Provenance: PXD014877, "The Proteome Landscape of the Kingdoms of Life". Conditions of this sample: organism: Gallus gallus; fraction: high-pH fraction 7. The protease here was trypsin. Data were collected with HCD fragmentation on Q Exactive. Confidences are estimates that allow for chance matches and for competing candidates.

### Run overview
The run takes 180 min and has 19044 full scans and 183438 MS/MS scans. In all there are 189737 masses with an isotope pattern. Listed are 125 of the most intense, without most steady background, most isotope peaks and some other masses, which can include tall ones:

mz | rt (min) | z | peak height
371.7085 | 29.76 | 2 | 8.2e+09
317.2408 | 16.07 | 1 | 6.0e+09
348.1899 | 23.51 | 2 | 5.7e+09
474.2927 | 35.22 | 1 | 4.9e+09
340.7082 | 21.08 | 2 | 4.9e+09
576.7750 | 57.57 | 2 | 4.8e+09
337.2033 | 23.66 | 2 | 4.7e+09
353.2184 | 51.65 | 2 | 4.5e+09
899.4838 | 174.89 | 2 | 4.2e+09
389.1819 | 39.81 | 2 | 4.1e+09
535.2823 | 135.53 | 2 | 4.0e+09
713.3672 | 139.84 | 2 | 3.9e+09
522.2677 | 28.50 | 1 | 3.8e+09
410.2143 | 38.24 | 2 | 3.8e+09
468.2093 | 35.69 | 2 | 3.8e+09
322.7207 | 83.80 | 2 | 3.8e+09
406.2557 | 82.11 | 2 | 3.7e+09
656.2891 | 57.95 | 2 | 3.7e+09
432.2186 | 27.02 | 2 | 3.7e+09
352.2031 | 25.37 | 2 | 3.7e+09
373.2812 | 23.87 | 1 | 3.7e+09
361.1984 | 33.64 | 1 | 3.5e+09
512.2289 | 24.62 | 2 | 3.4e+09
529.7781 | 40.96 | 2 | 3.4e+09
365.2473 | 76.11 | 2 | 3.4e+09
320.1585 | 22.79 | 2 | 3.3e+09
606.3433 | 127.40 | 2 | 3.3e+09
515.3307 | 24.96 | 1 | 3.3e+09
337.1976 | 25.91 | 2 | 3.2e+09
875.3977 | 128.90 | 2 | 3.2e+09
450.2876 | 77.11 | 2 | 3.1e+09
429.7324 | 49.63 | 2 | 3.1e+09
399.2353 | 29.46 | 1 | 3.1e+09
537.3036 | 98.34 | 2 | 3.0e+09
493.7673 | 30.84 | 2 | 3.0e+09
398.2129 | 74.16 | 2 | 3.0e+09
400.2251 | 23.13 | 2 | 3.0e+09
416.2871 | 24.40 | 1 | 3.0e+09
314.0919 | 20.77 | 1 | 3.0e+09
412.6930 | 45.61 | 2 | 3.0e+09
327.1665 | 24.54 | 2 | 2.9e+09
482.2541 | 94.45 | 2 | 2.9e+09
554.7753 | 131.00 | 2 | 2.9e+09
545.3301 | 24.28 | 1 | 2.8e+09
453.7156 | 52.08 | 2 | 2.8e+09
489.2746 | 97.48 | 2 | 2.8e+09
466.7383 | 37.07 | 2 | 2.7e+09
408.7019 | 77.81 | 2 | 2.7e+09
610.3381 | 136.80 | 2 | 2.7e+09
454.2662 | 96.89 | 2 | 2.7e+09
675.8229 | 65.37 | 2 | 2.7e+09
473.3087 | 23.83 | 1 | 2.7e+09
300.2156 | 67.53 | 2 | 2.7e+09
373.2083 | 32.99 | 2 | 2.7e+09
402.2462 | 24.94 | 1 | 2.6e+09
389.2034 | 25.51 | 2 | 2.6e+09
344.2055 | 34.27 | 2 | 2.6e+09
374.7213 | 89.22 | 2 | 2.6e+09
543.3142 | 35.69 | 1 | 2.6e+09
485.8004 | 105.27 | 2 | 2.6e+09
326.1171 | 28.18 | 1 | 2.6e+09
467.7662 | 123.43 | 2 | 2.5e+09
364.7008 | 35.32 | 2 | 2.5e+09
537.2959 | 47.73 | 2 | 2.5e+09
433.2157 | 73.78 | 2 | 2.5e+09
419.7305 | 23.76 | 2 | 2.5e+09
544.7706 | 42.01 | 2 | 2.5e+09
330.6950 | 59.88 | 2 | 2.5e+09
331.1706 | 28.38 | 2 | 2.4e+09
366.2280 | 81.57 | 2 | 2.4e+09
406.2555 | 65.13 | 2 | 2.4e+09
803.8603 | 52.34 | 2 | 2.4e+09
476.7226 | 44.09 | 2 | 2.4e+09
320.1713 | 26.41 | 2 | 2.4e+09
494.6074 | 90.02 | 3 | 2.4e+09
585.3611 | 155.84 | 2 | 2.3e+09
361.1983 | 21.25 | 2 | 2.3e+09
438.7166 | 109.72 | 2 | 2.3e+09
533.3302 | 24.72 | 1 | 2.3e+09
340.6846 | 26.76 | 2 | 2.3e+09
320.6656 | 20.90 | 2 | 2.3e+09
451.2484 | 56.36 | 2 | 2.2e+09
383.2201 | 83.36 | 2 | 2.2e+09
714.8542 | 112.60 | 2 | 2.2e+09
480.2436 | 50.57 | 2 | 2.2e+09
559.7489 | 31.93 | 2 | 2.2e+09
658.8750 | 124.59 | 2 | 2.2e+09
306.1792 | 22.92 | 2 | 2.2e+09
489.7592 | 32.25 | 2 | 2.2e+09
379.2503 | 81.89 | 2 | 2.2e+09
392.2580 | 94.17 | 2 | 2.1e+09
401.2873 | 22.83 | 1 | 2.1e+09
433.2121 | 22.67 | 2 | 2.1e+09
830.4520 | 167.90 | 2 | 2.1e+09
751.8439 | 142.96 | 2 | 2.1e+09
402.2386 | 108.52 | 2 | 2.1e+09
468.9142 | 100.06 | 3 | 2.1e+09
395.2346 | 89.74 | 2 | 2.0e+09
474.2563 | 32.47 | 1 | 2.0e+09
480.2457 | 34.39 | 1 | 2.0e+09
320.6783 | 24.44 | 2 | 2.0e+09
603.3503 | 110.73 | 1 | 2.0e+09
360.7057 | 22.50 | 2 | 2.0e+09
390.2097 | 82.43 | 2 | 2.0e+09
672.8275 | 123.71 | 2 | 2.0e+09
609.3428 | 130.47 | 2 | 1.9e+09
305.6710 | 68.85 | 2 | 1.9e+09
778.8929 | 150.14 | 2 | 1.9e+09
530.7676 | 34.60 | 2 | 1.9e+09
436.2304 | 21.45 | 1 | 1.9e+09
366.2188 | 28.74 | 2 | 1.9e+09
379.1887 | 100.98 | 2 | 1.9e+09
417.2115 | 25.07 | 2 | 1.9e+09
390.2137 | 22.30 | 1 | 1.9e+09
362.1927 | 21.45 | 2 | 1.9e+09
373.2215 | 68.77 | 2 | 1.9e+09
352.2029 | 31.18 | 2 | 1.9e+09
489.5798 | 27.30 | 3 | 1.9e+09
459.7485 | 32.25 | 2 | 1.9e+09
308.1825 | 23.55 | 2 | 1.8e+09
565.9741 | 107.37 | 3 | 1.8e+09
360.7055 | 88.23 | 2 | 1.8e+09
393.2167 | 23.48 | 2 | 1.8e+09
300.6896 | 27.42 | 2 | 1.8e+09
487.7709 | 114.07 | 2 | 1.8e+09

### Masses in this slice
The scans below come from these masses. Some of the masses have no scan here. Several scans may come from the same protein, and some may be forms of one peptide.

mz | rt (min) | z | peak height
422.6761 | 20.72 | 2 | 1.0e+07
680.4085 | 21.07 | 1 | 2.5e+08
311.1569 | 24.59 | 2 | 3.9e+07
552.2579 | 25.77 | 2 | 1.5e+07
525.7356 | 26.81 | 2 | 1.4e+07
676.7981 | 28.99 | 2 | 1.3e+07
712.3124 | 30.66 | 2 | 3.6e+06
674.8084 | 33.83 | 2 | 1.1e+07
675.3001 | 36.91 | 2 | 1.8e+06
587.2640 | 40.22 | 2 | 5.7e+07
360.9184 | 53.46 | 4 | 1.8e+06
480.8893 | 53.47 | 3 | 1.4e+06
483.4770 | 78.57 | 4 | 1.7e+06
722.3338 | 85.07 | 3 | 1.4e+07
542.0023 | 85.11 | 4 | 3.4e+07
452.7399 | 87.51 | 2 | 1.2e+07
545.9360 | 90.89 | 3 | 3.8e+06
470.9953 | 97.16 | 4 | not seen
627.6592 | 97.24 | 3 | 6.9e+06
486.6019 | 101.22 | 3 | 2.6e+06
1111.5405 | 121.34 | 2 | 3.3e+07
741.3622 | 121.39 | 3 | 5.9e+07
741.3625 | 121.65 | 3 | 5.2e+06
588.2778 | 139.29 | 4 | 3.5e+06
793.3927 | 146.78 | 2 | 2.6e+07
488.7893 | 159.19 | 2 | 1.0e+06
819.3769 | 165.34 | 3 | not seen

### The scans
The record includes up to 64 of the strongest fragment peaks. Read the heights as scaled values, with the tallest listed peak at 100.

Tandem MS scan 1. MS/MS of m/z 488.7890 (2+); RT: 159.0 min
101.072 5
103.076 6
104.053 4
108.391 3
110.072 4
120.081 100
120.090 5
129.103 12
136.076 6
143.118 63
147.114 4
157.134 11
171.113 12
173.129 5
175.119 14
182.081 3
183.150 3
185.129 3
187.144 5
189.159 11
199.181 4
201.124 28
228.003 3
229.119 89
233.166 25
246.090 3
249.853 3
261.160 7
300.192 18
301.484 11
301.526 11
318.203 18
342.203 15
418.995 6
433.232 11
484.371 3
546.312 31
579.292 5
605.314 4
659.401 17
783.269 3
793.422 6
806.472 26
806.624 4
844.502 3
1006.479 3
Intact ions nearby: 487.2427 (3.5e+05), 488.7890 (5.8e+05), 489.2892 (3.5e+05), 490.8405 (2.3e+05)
Fragment assignments: none made
Possible peptides: no confident match

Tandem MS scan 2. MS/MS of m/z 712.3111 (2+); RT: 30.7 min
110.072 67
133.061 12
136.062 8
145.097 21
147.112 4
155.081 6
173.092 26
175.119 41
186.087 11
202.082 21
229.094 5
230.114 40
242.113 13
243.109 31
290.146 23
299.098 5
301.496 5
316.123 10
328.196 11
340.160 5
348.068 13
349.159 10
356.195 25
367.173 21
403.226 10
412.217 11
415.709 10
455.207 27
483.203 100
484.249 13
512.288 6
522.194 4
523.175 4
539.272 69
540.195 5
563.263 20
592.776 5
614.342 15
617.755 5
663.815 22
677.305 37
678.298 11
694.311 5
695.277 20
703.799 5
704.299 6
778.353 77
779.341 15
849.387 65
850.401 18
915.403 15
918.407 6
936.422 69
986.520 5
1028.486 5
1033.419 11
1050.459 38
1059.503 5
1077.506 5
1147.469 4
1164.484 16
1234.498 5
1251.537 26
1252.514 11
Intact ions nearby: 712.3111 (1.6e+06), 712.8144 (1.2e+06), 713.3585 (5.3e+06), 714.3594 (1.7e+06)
Fragment assignments: y1 +R (175.12), y2 +D (290.15), y3 +I (403.23), y4 +C(cam) (563.26), y5 +N (677.31), y6 +T (778.35), y7 +A (849.39), y8 +S (936.42), y9 +N (1050.46), y11 +SN (1251.54), b2 +AT (173.09), y8-H2O (918.41), y10-NH3 (1147.47), y11-NH3²⁺ (617.76), b2-H2O (155.08), b3-H2O (242.11), a2 (145.10), parent-NH3²⁺ (703.80), internal SN (202.08), internal NN (229.09), internal SNN (316.12), parent-NH3²⁺ iso1 (704.30)
Possible peptides:
1) ATSNNSATNC(cam)IDR 90%

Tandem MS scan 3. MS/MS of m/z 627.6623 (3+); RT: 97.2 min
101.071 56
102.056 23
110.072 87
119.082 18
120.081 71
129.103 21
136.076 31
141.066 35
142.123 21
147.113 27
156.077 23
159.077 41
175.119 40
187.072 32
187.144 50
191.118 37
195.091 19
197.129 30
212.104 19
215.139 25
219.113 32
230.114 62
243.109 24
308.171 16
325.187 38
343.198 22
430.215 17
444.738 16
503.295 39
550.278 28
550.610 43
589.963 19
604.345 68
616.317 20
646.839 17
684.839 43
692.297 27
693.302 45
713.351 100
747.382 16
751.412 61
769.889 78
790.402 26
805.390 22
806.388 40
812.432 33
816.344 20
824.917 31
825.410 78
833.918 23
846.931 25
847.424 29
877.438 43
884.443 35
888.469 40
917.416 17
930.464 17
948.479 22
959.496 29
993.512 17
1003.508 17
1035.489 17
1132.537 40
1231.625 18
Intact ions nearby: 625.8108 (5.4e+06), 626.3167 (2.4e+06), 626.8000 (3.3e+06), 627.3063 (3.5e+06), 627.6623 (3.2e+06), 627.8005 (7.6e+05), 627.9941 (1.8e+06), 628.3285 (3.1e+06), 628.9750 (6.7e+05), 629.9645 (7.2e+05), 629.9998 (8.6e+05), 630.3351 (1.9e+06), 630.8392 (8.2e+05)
Fragment assignments: y1 +R (175.12), y4 +SLQ (503.30), y5 +T (604.35), y6 +F (751.41), y7 +H (888.47), y7²⁺ (444.74), y8 +D (1003.51), y9 +E (1132.54), y11²⁺ +HV (684.84), y12²⁺ +G (713.35), y13²⁺ +L (769.89), y14²⁺ +Q (833.92), y15²⁺ +T (884.44), y15³⁺ (589.96), b2 +LT (215.14), b3 +Q (343.20), b9 (993.51), y14-H2O²⁺ (824.92), y14-NH3²⁺ (825.41), b2-H2O (197.13), b3-H2O (325.19), a2 (187.14), internal TQ-H2O (212.10), internal TQ (230.11), internal LGH (308.17), imm Q (101.07), imm E (102.06), imm H (110.07), imm F (120.08)
Possible peptides:
1) LTQLGHVEDHFTSLQR 90%

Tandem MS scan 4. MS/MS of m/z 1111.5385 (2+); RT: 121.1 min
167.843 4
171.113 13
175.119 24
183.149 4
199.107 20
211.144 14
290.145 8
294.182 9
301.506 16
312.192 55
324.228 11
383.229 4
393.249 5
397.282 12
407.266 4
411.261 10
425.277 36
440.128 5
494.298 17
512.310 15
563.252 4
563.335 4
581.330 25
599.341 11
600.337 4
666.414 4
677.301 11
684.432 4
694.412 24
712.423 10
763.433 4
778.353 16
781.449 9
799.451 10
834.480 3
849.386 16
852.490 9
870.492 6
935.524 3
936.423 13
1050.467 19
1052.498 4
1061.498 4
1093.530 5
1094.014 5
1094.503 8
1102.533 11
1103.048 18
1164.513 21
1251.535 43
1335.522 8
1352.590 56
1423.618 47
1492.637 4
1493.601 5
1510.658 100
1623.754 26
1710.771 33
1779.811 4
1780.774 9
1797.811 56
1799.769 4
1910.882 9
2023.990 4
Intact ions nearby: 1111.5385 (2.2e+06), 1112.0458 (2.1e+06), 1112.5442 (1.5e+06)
Against scan 2, this peptide measures about 798.45 Da heavier. Recurring here: that scan's y2, y4, y5, y6, y7, y8, y9 and y11.
Fragment assignments: y1 +R (175.12), y2 +D (290.15), y4 +C(cam)I (563.25), y5 +N (677.30), y6 +T (778.35), y7 +A (849.39), y8 +S (936.42), y9 +N (1050.47), y10 +N (1164.51), y11 +S (1251.54), y12 +T (1352.59), y13 +A (1423.62), y14 +S (1510.66), y15 +L (1623.75), y16 +S (1710.77), y17 +S (1797.81), y18 +L (1910.88), y19 +L (2023.99), b2 +TP (199.11), b3 +L (312.19), b4 +L (425.28), b5 +S (512.31), b6 +S (599.34), b7 +L (712.42), b8 +S (799.45), b9 +A (870.49), y14-H2O (1492.64), y17-H2O (1779.81), y17-NH3 (1780.77), y20-NH3²⁺ (1052.50), b3-H2O (294.18), b4-H2O (407.27), b5-H2O (494.30), b6-H2O (581.33), b7-H2O (694.41), b8-H2O (781.45), b9-H2O (852.49), a2 (171.11), a4 (397.28), a7 (684.43), parent-H2O²⁺ (1102.53), internal PL-CO (183.15), internal PL (211.14), internal PLL (324.23), internal PLLS (411.26)
Possible peptides:
1) TPLLSSLSATSNNSATNC(cam)IDR 99%

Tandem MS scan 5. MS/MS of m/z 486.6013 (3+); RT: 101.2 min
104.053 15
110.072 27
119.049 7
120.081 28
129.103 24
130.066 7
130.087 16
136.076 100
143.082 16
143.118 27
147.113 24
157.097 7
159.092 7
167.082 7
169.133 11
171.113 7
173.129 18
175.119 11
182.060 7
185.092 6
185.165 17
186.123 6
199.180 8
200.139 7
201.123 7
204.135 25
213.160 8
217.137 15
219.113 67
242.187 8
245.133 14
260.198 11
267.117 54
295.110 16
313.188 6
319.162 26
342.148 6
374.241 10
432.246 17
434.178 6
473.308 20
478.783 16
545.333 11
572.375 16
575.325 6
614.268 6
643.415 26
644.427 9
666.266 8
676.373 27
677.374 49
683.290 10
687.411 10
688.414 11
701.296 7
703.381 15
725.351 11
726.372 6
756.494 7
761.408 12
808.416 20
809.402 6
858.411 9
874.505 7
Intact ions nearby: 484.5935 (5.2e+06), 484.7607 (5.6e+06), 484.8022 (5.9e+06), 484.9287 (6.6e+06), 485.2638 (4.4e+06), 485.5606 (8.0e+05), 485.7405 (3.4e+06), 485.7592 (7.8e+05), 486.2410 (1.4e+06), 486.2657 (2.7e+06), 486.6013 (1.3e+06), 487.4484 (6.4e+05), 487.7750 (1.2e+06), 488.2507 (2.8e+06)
Fragment assignments: y1 +K (147.11), y2 +L (260.20), y3 +N (374.24), y4 +V (473.31), y5 +V (572.38), y6 +A (643.42), y7 +L (756.49), b5 (614.27), b6 +S (701.30), y1-H2O (129.10), y1-NH3 (130.09), y2-H2O (242.19), b4-NH3 (434.18), b6-H2O (683.29), b6-H2O²⁺ (342.15), internal VVN (313.19), imm H (110.07), imm Y (136.08)
Possible peptides:
1) QHGQYSLAVVNLK via the M+1 peak 99%

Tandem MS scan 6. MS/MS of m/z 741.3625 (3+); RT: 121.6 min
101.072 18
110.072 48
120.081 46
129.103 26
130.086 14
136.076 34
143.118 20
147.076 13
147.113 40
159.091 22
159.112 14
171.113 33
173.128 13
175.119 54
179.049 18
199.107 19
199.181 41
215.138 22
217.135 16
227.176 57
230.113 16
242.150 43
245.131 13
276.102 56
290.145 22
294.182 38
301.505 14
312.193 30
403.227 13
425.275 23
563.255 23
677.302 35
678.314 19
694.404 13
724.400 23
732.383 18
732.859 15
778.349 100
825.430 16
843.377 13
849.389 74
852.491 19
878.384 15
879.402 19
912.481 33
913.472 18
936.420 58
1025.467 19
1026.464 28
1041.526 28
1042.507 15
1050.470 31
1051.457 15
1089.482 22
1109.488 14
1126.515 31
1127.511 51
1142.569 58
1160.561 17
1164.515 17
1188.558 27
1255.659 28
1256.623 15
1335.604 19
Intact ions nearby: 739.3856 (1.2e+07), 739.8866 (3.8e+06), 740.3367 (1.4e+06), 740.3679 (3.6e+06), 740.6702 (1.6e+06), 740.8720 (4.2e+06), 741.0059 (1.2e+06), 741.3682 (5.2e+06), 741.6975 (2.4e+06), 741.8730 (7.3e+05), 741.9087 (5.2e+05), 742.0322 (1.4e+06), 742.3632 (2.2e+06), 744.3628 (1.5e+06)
The same neutral mass as scan 4, in a different charge state. Recurring here: that scan's y2, y4, y5, y6, y7, y8, y9 and y10.
Fragment assignments: y1 +R (175.12), y2 +D (290.15), y3 +I (403.23), y4 +C(cam) (563.26), y5 +N (677.30), y6 +T (778.35), y7 +A (849.39), y8 +S (936.42), y9 +N (1050.47), y10 +N (1164.52), b2 +TP (199.11), b3 +L (312.19), b4 +L (425.28), b3-H2O (294.18), b7-H2O (694.40), b9-H2O (852.49), a2 (171.11)
Possible peptides:
1) TPLLSSLSATSNNSATNC(cam)IDR 99%

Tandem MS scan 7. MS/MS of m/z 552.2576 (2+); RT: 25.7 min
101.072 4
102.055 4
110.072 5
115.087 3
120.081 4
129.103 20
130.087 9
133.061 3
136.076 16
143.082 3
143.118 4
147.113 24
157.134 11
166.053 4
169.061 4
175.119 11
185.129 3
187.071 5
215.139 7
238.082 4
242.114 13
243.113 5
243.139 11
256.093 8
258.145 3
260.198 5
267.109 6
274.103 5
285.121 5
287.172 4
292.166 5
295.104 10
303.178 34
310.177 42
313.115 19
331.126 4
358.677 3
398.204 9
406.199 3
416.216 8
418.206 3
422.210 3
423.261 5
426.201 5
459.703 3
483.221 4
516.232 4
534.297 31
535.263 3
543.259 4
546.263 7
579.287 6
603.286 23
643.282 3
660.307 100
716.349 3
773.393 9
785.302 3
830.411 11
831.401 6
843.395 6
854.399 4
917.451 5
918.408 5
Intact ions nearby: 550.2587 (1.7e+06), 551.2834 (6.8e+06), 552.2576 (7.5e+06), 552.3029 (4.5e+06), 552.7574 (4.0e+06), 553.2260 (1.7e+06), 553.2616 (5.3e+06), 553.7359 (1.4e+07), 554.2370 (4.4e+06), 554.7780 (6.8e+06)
Fragment assignments: y1 +R (175.12), y2 +Q (303.18), y3 +D (418.21), y5 +GA (546.26), y6 +G (603.29), y7 +G (660.31), y8 +L (773.39), y9 +G (830.41), y10 +S (917.45), b2 +EG (187.07), b3 +S (274.10), b4 +G (331.13), y7-NH3 (643.28), b2-H2O (169.06), b3-H2O (256.09), b4-H2O (313.12), b5-H2O (426.20), b6-H2O (483.22), a1 (102.06), parent-H2O²⁺ (543.26), internal SGL (258.15), imm Q (101.07)
Possible peptides:
1) EGSGLGGGADQR 99%

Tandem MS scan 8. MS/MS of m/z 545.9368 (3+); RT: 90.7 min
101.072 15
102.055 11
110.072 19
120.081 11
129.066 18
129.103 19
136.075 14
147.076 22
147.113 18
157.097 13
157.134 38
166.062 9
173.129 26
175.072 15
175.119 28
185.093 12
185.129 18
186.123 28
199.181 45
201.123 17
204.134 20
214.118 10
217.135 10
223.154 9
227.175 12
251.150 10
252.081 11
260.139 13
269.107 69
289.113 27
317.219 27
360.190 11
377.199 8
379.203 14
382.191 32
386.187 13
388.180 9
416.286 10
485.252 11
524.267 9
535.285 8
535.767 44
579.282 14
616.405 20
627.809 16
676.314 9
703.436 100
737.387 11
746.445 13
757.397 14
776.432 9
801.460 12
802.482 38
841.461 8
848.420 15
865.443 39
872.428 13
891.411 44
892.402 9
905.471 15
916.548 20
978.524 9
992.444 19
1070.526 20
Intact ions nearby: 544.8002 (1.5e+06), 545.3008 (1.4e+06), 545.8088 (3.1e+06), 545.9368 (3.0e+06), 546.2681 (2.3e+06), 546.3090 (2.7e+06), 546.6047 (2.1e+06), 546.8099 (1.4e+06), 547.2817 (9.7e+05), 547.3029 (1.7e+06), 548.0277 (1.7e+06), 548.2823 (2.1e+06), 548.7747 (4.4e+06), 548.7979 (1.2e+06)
Fragment assignments: y1 +R (175.12), y3 +FY (485.25), y5 +SK(cam) (757.40), y5²⁺ (379.20), y6 +D (872.43), y8 +PT (1070.53), y8²⁺ (535.77), y9²⁺ +S (579.28), y10²⁺ +P (627.81), b2 +MH (269.11), b3 +L (382.19), internal DSK(cam) (388.18), imm H (110.07), imm F (120.08), imm Y (136.08)
Possible peptides:
1) MHLPSPTDSK(cam)FYR 75%
2) none of these 25%

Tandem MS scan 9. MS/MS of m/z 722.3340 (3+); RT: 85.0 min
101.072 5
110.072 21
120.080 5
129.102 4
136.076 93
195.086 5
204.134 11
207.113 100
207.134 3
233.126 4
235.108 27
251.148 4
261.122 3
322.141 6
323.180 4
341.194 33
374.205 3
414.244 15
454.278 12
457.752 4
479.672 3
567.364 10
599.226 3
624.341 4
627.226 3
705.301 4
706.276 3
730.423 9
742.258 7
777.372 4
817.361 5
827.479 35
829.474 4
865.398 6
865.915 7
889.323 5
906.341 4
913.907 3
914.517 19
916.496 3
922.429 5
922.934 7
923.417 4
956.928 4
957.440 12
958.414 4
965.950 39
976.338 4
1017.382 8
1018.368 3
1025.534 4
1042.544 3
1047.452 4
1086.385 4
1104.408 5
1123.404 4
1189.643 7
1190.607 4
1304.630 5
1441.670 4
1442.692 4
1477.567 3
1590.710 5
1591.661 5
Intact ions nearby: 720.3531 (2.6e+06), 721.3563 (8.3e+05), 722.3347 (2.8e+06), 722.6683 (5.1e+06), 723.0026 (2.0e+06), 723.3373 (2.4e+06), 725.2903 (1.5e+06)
Fragment assignments: y2 +GK (204.13), y3 +H (341.19), y4 +L (454.28), y5 +L (567.36), y6 +Y (730.42), y7 +P (827.48), y7²⁺ (414.24), y8 +S (914.52), y8²⁺ (457.75), y10 +FQ (1189.64), y14²⁺ (865.40), y15²⁺ +N (922.43), y16²⁺ +S (965.95), b2 +AY (235.11), b3 +S (322.14), y1-H2O (129.10), y3-H2O (323.18), y9-NH3 (1025.53), y15-NH3²⁺ (913.91), y16-H2O²⁺ (956.93), y16-NH3²⁺ (957.44), b8-H2O²⁺ (479.67), a2 (207.11), internal HG (195.09), internal PY (261.12), imm Q (101.07), imm H (110.07), imm F (120.08), imm Y (136.08), y15²⁺ iso1 (922.93)
Possible peptides:
1) AYSNC(cam)QHDFQSPYLLHGK 99%

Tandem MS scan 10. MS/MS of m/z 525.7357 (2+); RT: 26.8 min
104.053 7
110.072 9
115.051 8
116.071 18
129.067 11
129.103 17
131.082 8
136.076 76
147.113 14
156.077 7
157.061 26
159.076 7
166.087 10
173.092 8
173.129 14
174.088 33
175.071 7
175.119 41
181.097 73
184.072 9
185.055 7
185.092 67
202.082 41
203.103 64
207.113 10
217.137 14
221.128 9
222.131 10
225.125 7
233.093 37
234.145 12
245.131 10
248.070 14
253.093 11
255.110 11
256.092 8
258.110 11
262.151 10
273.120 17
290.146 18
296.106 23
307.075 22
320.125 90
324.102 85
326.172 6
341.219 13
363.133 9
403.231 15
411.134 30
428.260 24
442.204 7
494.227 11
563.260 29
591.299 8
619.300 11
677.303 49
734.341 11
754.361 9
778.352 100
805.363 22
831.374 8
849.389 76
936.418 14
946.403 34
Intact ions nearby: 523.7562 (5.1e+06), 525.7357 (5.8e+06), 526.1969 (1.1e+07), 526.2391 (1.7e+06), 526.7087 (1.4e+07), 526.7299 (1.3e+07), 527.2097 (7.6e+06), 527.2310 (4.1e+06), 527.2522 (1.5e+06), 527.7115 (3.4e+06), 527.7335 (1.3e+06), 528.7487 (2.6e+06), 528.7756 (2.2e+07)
Relative to scan 2, this peptide measures about 373.15 Da lighter. The peaks in common include that scan's y1, y2, y3, y4, y5, y6, y7 and y8.
Fragment assignments: y1 +R (175.12), y2 +D (290.15), y3 +I (403.23), y4 +C(cam) (563.26), y5 +N (677.30), y6 +T (778.35), y7 +A (849.39), y8 +S (936.42), b2 +NS (202.08), b3 +A (273.12), y7-H2O (831.37), b2-H2O (184.07), b2-NH3 (185.06), b3-H2O (255.11), b3-NH3 (256.09), a2 (174.09)
Possible peptides:
1) NSATNC(cam)IDR 99%

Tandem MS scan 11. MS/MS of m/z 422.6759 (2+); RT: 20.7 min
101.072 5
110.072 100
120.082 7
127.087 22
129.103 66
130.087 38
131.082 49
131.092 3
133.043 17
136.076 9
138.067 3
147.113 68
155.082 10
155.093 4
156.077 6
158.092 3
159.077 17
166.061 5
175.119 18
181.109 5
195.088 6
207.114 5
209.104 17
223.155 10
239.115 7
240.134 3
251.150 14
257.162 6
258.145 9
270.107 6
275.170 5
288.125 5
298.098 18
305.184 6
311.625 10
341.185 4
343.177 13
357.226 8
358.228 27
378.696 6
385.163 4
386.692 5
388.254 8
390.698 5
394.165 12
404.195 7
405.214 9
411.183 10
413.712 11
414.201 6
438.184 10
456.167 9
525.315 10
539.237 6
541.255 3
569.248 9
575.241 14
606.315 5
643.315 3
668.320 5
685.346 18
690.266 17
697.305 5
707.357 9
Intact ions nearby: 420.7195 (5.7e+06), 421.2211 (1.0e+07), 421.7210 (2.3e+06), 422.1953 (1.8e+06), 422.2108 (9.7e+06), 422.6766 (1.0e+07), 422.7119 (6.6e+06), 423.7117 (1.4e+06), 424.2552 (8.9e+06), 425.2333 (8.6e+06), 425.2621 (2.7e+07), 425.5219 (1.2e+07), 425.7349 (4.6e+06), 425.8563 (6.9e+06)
Fragment assignments: y1 +K (147.11), y3 +C(cam)M (438.18), y4 +H (575.24), y4²⁺ (288.13), y5 +D (690.27), y6²⁺ +P (394.17), b2 +GP (155.08), b3 +D (270.11), y1-H2O (129.10), y1-NH3 (130.09), y6-H2O²⁺ (385.16), a2 (127.09), imm H (110.07), imm C(cam) (133.04), y1-NH3 iso1 (131.09)
Possible peptides:
1) GPDHC(cam)MK 95%

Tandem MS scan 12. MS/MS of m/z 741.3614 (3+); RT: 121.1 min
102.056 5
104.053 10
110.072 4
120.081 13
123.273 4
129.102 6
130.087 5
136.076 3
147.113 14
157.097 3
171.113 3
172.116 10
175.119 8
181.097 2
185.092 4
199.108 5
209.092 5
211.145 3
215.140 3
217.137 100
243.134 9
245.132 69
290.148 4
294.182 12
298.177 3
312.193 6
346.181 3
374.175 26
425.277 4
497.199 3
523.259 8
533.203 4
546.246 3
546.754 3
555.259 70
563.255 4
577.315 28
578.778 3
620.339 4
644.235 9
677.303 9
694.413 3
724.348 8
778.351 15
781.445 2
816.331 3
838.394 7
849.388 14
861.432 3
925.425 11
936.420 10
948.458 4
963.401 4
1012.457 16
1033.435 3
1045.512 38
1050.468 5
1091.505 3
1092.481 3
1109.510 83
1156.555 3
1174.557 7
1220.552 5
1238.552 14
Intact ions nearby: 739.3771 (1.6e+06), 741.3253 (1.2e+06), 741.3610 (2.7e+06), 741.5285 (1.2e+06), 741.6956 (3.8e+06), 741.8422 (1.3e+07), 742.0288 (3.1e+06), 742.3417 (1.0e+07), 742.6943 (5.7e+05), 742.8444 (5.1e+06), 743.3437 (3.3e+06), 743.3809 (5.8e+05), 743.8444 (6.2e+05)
The same neutral mass as scan 4, at another charge and at about the same time. Recurring here: that scan's y1, y2, y4, y5, y6, y7, y8 and y9.
Fragment assignments: y1 +R (175.12), y2 +D (290.15), y4 +C(cam)I (563.26), y5 +N (677.30), y6 +T (778.35), y7 +A (849.39), y8 +S (936.42), y9 +N (1050.47), b2 +TP (199.11), b3 +L (312.19), b4 +L (425.28), y9-NH3 (1033.44), b2-H2O (181.10), b3-H2O (294.18), b7-H2O (694.41), b8-H2O (781.45), a2 (171.11)
Possible peptides:
1) TPLLSSLSATSNNSATNC(cam)IDR 90%

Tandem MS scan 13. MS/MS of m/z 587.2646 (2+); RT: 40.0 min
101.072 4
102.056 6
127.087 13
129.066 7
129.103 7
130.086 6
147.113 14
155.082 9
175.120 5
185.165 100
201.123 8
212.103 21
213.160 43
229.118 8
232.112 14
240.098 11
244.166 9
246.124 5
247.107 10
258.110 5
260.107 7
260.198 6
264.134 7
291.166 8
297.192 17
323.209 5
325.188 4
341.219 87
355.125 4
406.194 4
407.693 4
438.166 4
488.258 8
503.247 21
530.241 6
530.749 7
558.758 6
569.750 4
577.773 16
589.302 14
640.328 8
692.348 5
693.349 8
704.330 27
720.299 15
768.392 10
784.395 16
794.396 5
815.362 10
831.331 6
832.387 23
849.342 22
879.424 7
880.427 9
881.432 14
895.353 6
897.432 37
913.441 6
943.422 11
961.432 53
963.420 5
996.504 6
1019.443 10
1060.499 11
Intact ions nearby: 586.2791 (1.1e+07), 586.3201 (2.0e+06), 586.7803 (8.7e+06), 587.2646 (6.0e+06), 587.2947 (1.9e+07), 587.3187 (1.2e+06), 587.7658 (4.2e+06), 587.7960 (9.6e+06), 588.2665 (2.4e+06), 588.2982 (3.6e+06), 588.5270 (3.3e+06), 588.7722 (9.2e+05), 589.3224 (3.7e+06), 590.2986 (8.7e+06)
Fragment assignments: y1 +K (147.11), y3 +GS (291.17), y4 +N(deam) (406.19), y5 +P (503.25), y7 +GC(cam) (720.30), y8 +E (849.34), y10 +GL (1019.44), y11²⁺ +P (558.76), b2 +GP (155.08), b3 +G (212.10), b4 +L (325.19), y1-H2O (129.10), y1-NH3 (130.09), y8-H2O (831.33), a2 (127.09), a4 (297.19), imm E (102.06)
Possible peptides:
1) GPGLEGC(cam)PN(deam)GSK 98%

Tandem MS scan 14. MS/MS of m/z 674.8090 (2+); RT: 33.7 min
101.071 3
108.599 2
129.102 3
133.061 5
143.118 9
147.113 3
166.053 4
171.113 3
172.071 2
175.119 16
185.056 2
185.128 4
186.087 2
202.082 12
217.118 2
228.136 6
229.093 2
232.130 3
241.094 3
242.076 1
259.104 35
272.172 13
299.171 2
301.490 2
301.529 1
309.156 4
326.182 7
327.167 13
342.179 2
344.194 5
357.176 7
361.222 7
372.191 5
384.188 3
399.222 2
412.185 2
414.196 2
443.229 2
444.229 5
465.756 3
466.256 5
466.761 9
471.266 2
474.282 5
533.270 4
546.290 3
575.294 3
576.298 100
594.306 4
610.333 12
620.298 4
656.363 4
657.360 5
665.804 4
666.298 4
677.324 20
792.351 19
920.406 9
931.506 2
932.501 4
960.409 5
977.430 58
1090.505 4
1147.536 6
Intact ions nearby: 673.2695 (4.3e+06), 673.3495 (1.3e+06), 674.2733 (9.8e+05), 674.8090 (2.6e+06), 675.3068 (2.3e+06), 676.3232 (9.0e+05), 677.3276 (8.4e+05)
Fragment assignments: y1 +R (175.12), y3 +SV (361.22), y5 +GD (533.27), y6 +S (620.30), y7 +G (677.32), y8 +D (792.35), y9 +Q (920.41), y10 +G (977.43), y11 +I (1090.51), y12 +G (1147.54), b2 +SN (202.08), b3 +G (259.10), b4 +I (372.19), y3-NH3 (344.19), y10-NH3 (960.41), b2-NH3 (185.06), b3-H2O (241.09), b3-NH3 (242.08), b5-NH3 (412.19), parent-H2O²⁺ (665.80), parent-NH3²⁺ (666.30), internal GI-CO (143.12), internal GI (171.11), internal NG (172.07), internal GQ (186.09), internal GIG (228.14), internal IGQ (299.17), internal NGIG (342.18), internal IGQD (414.20), imm Q (101.07)
Possible peptides:
1) SNGIGQDGSGDSVR 99%

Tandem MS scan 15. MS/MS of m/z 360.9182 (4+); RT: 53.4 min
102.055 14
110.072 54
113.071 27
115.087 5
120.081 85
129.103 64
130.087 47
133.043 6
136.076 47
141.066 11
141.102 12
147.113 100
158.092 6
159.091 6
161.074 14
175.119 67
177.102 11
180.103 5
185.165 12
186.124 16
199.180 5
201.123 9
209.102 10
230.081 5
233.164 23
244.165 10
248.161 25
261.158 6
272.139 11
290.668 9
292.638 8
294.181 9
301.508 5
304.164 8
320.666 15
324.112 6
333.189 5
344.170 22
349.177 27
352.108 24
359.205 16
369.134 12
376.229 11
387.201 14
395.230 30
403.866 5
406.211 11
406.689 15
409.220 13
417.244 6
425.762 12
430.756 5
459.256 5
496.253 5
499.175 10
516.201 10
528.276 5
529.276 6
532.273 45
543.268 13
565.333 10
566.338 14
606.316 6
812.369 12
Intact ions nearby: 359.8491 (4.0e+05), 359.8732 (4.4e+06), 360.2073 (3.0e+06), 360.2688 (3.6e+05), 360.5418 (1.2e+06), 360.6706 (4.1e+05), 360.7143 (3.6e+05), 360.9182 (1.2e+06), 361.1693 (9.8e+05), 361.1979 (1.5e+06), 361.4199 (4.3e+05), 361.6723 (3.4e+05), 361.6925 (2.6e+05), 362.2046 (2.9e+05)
Fragment assignments: y1 +K (147.11), y3 +C(cam)V (406.21), y4 +H (543.27), y4²⁺ (272.14), y5²⁺ +P (320.67), y6²⁺ +G (349.18), y7 +D (812.37), y7²⁺ (406.69), y10³⁺ +HFI (403.87), b3 +C(cam)AH (369.13), b4 +F (516.20), y1-H2O (129.10), y1-NH3 (130.09), a1 (133.04), imm H (110.07), imm F (120.08)
Possible peptides:
1) C(cam)AHFIDGPHC(cam)VK 99%

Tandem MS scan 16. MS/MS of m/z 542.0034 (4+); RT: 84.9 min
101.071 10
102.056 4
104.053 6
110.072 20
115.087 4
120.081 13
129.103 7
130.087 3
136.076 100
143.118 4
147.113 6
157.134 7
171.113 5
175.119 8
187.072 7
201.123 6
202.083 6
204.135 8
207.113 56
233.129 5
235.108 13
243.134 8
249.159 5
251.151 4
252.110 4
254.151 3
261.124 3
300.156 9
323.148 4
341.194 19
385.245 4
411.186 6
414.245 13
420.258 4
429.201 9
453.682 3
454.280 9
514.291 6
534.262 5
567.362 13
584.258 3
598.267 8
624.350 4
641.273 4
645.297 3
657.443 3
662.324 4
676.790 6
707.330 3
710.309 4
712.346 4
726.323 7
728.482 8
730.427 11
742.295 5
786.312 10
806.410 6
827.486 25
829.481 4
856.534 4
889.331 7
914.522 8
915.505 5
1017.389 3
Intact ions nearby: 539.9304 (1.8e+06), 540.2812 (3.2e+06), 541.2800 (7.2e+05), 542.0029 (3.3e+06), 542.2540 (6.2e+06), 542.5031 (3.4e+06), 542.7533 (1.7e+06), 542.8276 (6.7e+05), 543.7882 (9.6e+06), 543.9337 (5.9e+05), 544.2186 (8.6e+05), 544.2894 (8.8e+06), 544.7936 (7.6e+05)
Same neutral mass as scan 9, at another charge and at about the same time. Recurring here: scan 9's y2, y3, y4, y5, y6, y7, y7²⁺ and y8.
Fragment assignments: y1 +K (147.11), y2 +G (204.14), y3 +H (341.19), y4 +L (454.28), y5 +L (567.36), y6 +Y (730.43), y7 +P (827.49), y7²⁺ (414.25), y8 +S (914.52), b2 +AY (235.11), y1-H2O (129.10), y1-NH3 (130.09), a2 (207.11), internal SN (202.08), internal PY-CO (233.13), internal LH (251.15), internal PY (261.12), internal PYLLH (624.35), imm Q (101.07), imm H (110.07), imm F (120.08), imm Y (136.08)
Possible peptides:
1) AYSNC(cam)QHDFQSPYLLHGK 99%

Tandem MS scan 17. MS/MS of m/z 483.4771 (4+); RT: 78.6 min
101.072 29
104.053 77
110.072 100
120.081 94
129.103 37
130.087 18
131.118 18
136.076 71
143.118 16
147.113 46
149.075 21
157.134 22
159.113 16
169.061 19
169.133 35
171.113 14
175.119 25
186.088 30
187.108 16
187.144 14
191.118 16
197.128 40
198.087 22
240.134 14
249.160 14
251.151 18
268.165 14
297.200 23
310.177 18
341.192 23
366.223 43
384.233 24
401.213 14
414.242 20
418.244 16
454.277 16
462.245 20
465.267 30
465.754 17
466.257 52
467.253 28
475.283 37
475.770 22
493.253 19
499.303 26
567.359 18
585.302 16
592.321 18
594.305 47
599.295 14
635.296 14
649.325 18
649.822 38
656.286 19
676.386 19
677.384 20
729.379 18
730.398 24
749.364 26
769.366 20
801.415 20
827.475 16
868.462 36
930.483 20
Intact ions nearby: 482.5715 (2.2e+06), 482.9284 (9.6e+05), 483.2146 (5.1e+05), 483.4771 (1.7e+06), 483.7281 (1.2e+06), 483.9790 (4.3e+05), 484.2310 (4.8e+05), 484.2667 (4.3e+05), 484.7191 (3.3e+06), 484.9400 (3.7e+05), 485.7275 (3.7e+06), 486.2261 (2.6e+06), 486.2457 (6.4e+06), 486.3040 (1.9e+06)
Compared with scan 9, the neutral mass is about 234.10 Da lighter. Shared peaks include scan 9's y3, y4, y5, y7 and y7²⁺.
Fragment assignments: y1 +K (147.11), y3 +HG (341.19), y4 +L (454.28), y5 +L (567.36), y7 +PY (827.48), y7²⁺ (414.24), y1-H2O (129.10), y1-NH3 (130.09), y2-NH3 (187.11), imm Q (101.07), imm H (110.07), imm F (120.08), imm Y (136.08)
Possible peptides:
1) SNC(cam)QHDFQSPYLLHGK 90%

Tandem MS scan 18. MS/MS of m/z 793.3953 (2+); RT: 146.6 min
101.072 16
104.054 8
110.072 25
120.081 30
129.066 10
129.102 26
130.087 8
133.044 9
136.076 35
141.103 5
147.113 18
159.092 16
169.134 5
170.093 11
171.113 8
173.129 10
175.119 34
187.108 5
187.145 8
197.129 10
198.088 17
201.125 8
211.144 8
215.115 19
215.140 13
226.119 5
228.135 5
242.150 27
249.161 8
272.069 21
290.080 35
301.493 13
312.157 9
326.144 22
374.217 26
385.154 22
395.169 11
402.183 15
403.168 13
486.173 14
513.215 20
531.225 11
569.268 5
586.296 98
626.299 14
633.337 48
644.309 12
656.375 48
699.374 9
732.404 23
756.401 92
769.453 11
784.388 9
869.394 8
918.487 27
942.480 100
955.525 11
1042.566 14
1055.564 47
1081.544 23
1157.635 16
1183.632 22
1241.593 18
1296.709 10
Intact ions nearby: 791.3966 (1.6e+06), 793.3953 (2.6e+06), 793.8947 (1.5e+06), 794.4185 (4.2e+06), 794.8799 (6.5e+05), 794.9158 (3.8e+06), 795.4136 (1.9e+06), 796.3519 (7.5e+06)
Fragment assignments: y1 +R (175.12), y3 +QA (374.22), y5 +PD (586.30), y6 +I (699.37), y7 +G (756.40), y8 +W (942.48), y9 +L (1055.56), y10 +Q (1183.63), y11 +L (1296.71), b2 +EC(cam) (290.08), b3 +L (403.17), b4 +Q (531.23), b5 +L (644.31), y5-NH3 (569.27), b2-H2O (272.07), b3-H2O (385.15), b4-H2O (513.22), b5-H2O (626.30), b7-H2O (869.39), parent-H2O²⁺ (784.39), internal GI (171.11), internal IP (211.14), internal LQ (242.15), internal C(cam)LQ (402.18), imm Q (101.07), imm C(cam) (133.04), imm W (159.09)
Possible peptides:
1) EC(cam)LQLWGIPDQAR 99%

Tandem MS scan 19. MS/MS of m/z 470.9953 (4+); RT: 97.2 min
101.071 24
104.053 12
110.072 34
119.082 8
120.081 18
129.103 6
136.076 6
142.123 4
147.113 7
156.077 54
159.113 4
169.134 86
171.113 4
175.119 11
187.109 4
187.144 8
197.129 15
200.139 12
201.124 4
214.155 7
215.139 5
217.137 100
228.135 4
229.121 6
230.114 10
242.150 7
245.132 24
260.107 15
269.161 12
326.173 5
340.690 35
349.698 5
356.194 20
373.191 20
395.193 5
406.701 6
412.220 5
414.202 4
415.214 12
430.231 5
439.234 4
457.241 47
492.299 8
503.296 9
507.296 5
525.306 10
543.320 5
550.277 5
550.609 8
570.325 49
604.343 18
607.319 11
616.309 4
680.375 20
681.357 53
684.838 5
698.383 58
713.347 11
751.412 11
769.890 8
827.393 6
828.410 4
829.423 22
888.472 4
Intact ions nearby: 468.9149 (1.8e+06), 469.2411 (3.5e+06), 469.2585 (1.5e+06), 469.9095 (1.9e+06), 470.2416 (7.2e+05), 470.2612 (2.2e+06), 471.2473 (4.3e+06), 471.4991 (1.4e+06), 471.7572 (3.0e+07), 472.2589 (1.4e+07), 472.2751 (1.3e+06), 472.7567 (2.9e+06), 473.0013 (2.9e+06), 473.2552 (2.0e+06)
Same neutral mass as scan 3, in a different charge state and at about the same time. Recurring here: scan 3's y1, y4, y5, y6, y7, y11²⁺, y12²⁺ and y13²⁺.
Fragment assignments: y1 +R (175.12), y4 +SLQ (503.30), y5 +T (604.34), y6 +F (751.41), y7 +H (888.47), y10²⁺ +VED (616.31), y11²⁺ +H (684.84), y12²⁺ +G (713.35), y13²⁺ +L (769.89), b2 +LT (215.14), b2-H2O (197.13), b3-NH3 (326.17), a2 (187.14), imm Q (101.07), imm H (110.07), imm F (120.08)
Possible peptides:
1) LTQLGHVEDHFTSLQR 99%

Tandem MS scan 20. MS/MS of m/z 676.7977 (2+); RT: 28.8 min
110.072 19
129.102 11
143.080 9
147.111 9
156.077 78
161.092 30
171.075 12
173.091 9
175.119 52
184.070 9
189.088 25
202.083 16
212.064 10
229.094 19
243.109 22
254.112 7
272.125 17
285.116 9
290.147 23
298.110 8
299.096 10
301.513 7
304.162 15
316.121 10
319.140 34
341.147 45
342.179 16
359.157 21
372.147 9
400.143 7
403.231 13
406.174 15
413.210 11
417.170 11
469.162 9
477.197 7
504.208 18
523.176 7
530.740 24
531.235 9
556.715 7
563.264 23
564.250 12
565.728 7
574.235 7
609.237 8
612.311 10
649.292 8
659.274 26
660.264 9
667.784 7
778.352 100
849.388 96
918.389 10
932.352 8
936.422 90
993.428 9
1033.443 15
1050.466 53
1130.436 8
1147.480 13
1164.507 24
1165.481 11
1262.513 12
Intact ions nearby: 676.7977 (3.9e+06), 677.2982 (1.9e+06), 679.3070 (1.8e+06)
Relative to scan 2, this peptide measures about 71.03 Da lighter. Recurring here: that scan's y1, y2, y3, y4, y6, y7, y8 and y9.
Fragment assignments: y1 +R (175.12), y2 +D (290.15), y3 +I (403.23), y4 +C(cam) (563.26), y6 +TN (778.35), y7 +A (849.39), y8 +S (936.42), y9 +N (1050.47), y10 +N (1164.51), b2 +TS (189.09), b4 +NN (417.17), b5 +S (504.21), y9-NH3 (1033.44), y10-NH3 (1147.48), b2-H2O (171.08), b9-H2O (932.35), a2 (161.09), internal AT (173.09), internal SN-H2O (184.07), internal SN (202.08), internal NN (229.09)
Possible peptides:
1) TSNNSATNC(cam)IDR 99%

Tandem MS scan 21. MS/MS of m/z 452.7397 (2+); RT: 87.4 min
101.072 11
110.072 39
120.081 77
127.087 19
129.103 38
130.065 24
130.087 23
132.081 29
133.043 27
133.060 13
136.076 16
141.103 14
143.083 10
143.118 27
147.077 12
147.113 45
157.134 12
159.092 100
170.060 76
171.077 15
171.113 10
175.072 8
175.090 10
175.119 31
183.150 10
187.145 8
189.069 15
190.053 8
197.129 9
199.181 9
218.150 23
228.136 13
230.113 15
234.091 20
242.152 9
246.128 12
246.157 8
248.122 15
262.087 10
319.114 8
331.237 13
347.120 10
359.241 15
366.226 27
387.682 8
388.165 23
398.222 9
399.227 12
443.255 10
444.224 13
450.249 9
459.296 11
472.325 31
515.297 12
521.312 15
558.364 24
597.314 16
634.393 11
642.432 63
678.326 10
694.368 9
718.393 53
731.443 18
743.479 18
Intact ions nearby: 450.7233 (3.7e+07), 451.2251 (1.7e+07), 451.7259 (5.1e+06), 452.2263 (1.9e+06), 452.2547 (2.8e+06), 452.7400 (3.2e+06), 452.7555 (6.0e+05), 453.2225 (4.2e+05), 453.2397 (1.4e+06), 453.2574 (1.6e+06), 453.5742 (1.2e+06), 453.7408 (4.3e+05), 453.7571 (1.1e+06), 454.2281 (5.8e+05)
Fragment assignments: y1 +K (147.11), y2 +A (218.15), y3 +I (331.24), y4 +Q (459.30), y5 +V (558.36), y6 +C(cam) (718.39), b2 +WC(cam) (347.12), y1-H2O (129.10), y1-NH3 (130.09), parent-NH3²⁺ (444.22), internal C(cam)VQ (388.17), imm Q (101.07), imm C(cam) (133.04), imm W (159.09)
Possible peptides:
1) WC(cam)VQIAK 99%

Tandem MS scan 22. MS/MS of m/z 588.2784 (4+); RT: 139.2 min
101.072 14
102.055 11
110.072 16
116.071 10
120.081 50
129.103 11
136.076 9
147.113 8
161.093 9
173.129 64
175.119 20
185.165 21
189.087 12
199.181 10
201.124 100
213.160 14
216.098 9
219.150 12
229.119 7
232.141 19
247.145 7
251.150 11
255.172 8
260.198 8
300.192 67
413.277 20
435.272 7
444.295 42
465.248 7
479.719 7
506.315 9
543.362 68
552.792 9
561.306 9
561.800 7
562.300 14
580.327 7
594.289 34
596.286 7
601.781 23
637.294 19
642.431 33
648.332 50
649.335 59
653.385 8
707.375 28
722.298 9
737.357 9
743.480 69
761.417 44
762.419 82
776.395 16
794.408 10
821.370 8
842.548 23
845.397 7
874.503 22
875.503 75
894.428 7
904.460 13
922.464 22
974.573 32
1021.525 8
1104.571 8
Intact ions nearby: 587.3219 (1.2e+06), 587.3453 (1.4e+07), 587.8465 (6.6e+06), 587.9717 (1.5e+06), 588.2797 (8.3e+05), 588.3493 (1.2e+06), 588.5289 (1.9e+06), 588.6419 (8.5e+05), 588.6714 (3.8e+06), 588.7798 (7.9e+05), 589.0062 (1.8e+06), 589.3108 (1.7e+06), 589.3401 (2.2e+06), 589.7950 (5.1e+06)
Fragment assignments: y1 +R (175.12), y5 (722.30), y6 +V (821.37), y7²⁺ +H (479.72), y9²⁺ +PF (601.78), y10²⁺ +A (637.29), y12²⁺ +SI (737.36), y14²⁺ +SE (845.40), y15³⁺ +P (596.29), b2 +ST (189.09), a2 (161.09), imm E (102.06), imm H (110.07), imm F (120.08), imm Y (136.08)
Possible peptides:
1) STFDLPSESIAPFHVC(cam)HYSR 90%
Likely interfering peptide: IHDVEISQVTVVGIVR, charge 3, m/z 588.67; its peaks: b2 (251.15), y4 (444.30), b4 (465.25), y5 (543.36), b5 (594.29), y6 (642.43), b6 (707.38), y7 (743.48), b7 (794.41), y8 (842.55), b8 (922.46), b9 (1021.53)

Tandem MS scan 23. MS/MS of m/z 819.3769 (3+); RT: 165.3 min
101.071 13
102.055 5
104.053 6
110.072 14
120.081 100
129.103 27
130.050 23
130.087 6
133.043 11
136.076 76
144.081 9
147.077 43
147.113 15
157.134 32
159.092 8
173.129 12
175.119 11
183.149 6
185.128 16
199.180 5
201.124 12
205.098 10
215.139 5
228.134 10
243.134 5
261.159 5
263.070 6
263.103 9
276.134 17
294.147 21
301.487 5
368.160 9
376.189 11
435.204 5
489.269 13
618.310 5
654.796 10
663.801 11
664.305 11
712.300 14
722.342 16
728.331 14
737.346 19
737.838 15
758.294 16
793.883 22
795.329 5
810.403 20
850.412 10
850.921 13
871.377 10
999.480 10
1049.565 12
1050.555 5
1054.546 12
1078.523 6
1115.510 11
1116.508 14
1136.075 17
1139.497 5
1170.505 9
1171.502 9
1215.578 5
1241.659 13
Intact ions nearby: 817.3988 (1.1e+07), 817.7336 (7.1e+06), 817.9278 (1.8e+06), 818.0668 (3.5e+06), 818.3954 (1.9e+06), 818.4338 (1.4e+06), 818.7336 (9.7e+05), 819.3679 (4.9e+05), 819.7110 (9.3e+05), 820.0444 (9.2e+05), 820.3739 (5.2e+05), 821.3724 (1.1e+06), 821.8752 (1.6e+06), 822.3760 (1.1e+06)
Fragment assignments: y1 +Q (147.08), y2 +F (294.15), b6 (722.34), b12²⁺ (663.80), b13²⁺ +F (737.35), b14²⁺ +L (793.88), b15²⁺ +L (850.41), y1-NH3 (130.05), y2-H2O (276.13), b12-H2O²⁺ (654.80), b13-H2O²⁺ (728.33), internal TEH (368.16), imm Q (101.07), imm E (102.06), imm M (104.05), imm H (110.07), imm F (120.08), b12²⁺ iso1 (664.31), b15²⁺ iso1 (850.92)
Possible peptides:
1) KPTEHEPGTDFSFLLM(ox)DSNFQ 90%

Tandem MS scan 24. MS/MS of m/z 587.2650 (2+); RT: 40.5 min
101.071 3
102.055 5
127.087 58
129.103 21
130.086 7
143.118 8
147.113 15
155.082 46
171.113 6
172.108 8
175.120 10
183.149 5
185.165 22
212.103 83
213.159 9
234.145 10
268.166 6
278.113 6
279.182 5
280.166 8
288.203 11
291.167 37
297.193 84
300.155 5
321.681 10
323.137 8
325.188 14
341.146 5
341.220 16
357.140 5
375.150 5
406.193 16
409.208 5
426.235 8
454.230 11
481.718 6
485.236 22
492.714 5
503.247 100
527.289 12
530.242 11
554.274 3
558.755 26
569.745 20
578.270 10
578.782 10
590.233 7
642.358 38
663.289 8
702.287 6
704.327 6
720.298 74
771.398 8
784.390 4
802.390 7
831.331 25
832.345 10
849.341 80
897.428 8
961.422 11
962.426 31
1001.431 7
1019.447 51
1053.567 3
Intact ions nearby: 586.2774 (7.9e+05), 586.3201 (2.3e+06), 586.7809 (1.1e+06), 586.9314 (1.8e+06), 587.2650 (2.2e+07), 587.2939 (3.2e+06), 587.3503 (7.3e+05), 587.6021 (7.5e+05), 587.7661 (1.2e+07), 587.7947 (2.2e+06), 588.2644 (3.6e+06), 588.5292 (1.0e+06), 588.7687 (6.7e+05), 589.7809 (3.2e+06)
The same precursor as scan 13. Recurring here: that scan's y1, y3, y4, y5, y7, y8, y10 and y11²⁺.
Fragment assignments: y1 +K (147.11), y2 +S (234.15), y3 +G (291.17), y4 +N(deam) (406.19), y5 +P (503.25), y7 +GC(cam) (720.30), y8 +E (849.34), y9 +L (962.43), y9²⁺ (481.72), y10 +G (1019.45), y11²⁺ +P (558.76), b2 +GP (155.08), b3 +G (212.10), b4 +L (325.19), b5 +E (454.23), y1-H2O (129.10), y1-NH3 (130.09), y5-H2O (485.24), y6-H2O²⁺ (323.14), y7-H2O (702.29), y8-H2O (831.33), y10-H2O (1001.43), a2 (127.09), a4 (297.19), a5 (426.24), internal GL-CO (143.12), internal GL (171.11), internal PGL (268.17), internal GLE (300.16), internal PN(deam)GS (357.14), imm E (102.06)
Possible peptides:
1) GPGLEGC(cam)PN(deam)GSK 99%

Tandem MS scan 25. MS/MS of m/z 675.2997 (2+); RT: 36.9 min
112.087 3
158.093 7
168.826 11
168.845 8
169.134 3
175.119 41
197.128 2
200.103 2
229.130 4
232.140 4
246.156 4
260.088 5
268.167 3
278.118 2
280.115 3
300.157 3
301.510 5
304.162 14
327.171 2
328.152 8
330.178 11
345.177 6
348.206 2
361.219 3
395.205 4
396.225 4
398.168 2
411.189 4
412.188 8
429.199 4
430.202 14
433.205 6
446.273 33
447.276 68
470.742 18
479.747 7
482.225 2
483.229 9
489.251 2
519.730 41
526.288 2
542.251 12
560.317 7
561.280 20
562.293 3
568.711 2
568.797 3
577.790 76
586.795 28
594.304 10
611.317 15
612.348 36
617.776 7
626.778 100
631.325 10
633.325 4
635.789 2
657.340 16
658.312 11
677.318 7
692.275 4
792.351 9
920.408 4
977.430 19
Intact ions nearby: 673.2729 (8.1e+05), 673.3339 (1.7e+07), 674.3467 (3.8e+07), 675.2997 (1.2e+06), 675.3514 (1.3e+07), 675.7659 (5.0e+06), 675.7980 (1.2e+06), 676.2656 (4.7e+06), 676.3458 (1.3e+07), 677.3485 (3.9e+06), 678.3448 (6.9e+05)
Relative to scan 14, the neutral mass is about 0.98 Da heavier. Shared peaks include scan 14's y1, y3, y7, y8, y9 and y10. Shifted by that mass: that scan's b3 to 260.09.
Fragment assignments: y1 +R (175.12), y3 +SV (361.22), y7 (677.32), y8 +D (792.35), y9 +Q (920.41), y10 +G (977.43), b3 +SN(deam)G (260.09), y1-NH3 (158.09), b5-H2O (412.19), imm R-NH3 (112.09)
Possible peptides:
1) SN(deam)GIGQDGSGDSVR 85%
2) none of these 15%

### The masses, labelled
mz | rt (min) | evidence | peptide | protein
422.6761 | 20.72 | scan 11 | GPDHC(cam)MK | EGFR
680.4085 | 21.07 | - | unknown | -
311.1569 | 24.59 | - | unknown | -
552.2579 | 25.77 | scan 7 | EGSGLGGGADQR | DPH7
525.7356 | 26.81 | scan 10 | NSATNC(cam)IDR | EGFR
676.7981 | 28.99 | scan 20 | TSNNSATNC(cam)IDR | EGFR
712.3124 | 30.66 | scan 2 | ATSNNSATNC(cam)IDR | EGFR
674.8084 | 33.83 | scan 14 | SNGIGQDGSGDSVR | DPH7
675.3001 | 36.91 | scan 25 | SN(deam)GIGQDGSGDSVR | DPH7
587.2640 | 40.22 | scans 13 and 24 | GPGLEGC(cam)PN(deam)GSK | EGFR
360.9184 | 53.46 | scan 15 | C(cam)AHFIDGPHC(cam)VK | EGFR
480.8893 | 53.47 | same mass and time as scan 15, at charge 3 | C(cam)AHFIDGPHC(cam)VK | EGFR
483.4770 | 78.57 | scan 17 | SNC(cam)QHDFQSPYLLHGK | MINOS1
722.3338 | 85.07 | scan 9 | AYSNC(cam)QHDFQSPYLLHGK | MINOS1
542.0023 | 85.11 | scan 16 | AYSNC(cam)QHDFQSPYLLHGK | MINOS1
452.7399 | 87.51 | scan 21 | WC(cam)VQIAK | EGFR (or a close relative)
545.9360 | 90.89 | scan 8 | MHLPSPTDSK(cam)FYR (uncertain) | EGFR, if the peptide is right
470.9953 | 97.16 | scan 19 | LTQLGHVEDHFTSLQR | EGFR
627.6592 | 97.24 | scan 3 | LTQLGHVEDHFTSLQR | EGFR
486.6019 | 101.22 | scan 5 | QHGQYSLAVVNLK via the M+1 peak | EGFR
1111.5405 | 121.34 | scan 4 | TPLLSSLSATSNNSATNC(cam)IDR | EGFR
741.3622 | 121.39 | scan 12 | TPLLSSLSATSNNSATNC(cam)IDR | EGFR
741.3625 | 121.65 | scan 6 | TPLLSSLSATSNNSATNC(cam)IDR | EGFR
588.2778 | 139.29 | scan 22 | STFDLPSESIAPFHVC(cam)HYSR | CMTR1
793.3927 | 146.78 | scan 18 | EC(cam)LQLWGIPDQAR | CMTR1
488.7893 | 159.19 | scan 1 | unknown | -
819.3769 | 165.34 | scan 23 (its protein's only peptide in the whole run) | KPTEHEPGTDFSFLLM(ox)DSNFQ | dipeptidase E (A0A8V0ZLS7) (rests on one peptide)

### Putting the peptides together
- Scans 2, 3, 4, 5, 6, 10, 11, 12, 13, 15, 19, 20, 21 and 24: 10 peptides of Receptor protein-tyrosine kinase (EGFR, A0A8V0XNF4). These scans cover residues 47-62, 464-476, 610-628, 665-676, 851-857 and 1066-1086 of its 1248 residues. 1 of the peptides could also come from a close relative. Scan 8 may belong here too.
- Scans 7, 14 and 25: 2 peptides of Diphthine methyltransferase (DPH7, A0A1D5P6U5). These scans cover residues 428-439 and 455-468 of its 519 residues.
- Scans 9, 16 and 17: 2 peptides of MICOS complex subunit MIC10 (MINOS1, A0A8V0ZF20). These scans cover residues 55-72 of its 97 residues.
- Scans 18 and 22: 2 peptides of Cap-specific mRNA (nucleoside-2'-O-)-methyltransferase 1 (CMTR1, A0A8V0ZDM0). These scans cover residues 530-542 and 775-794 of its 831 residues.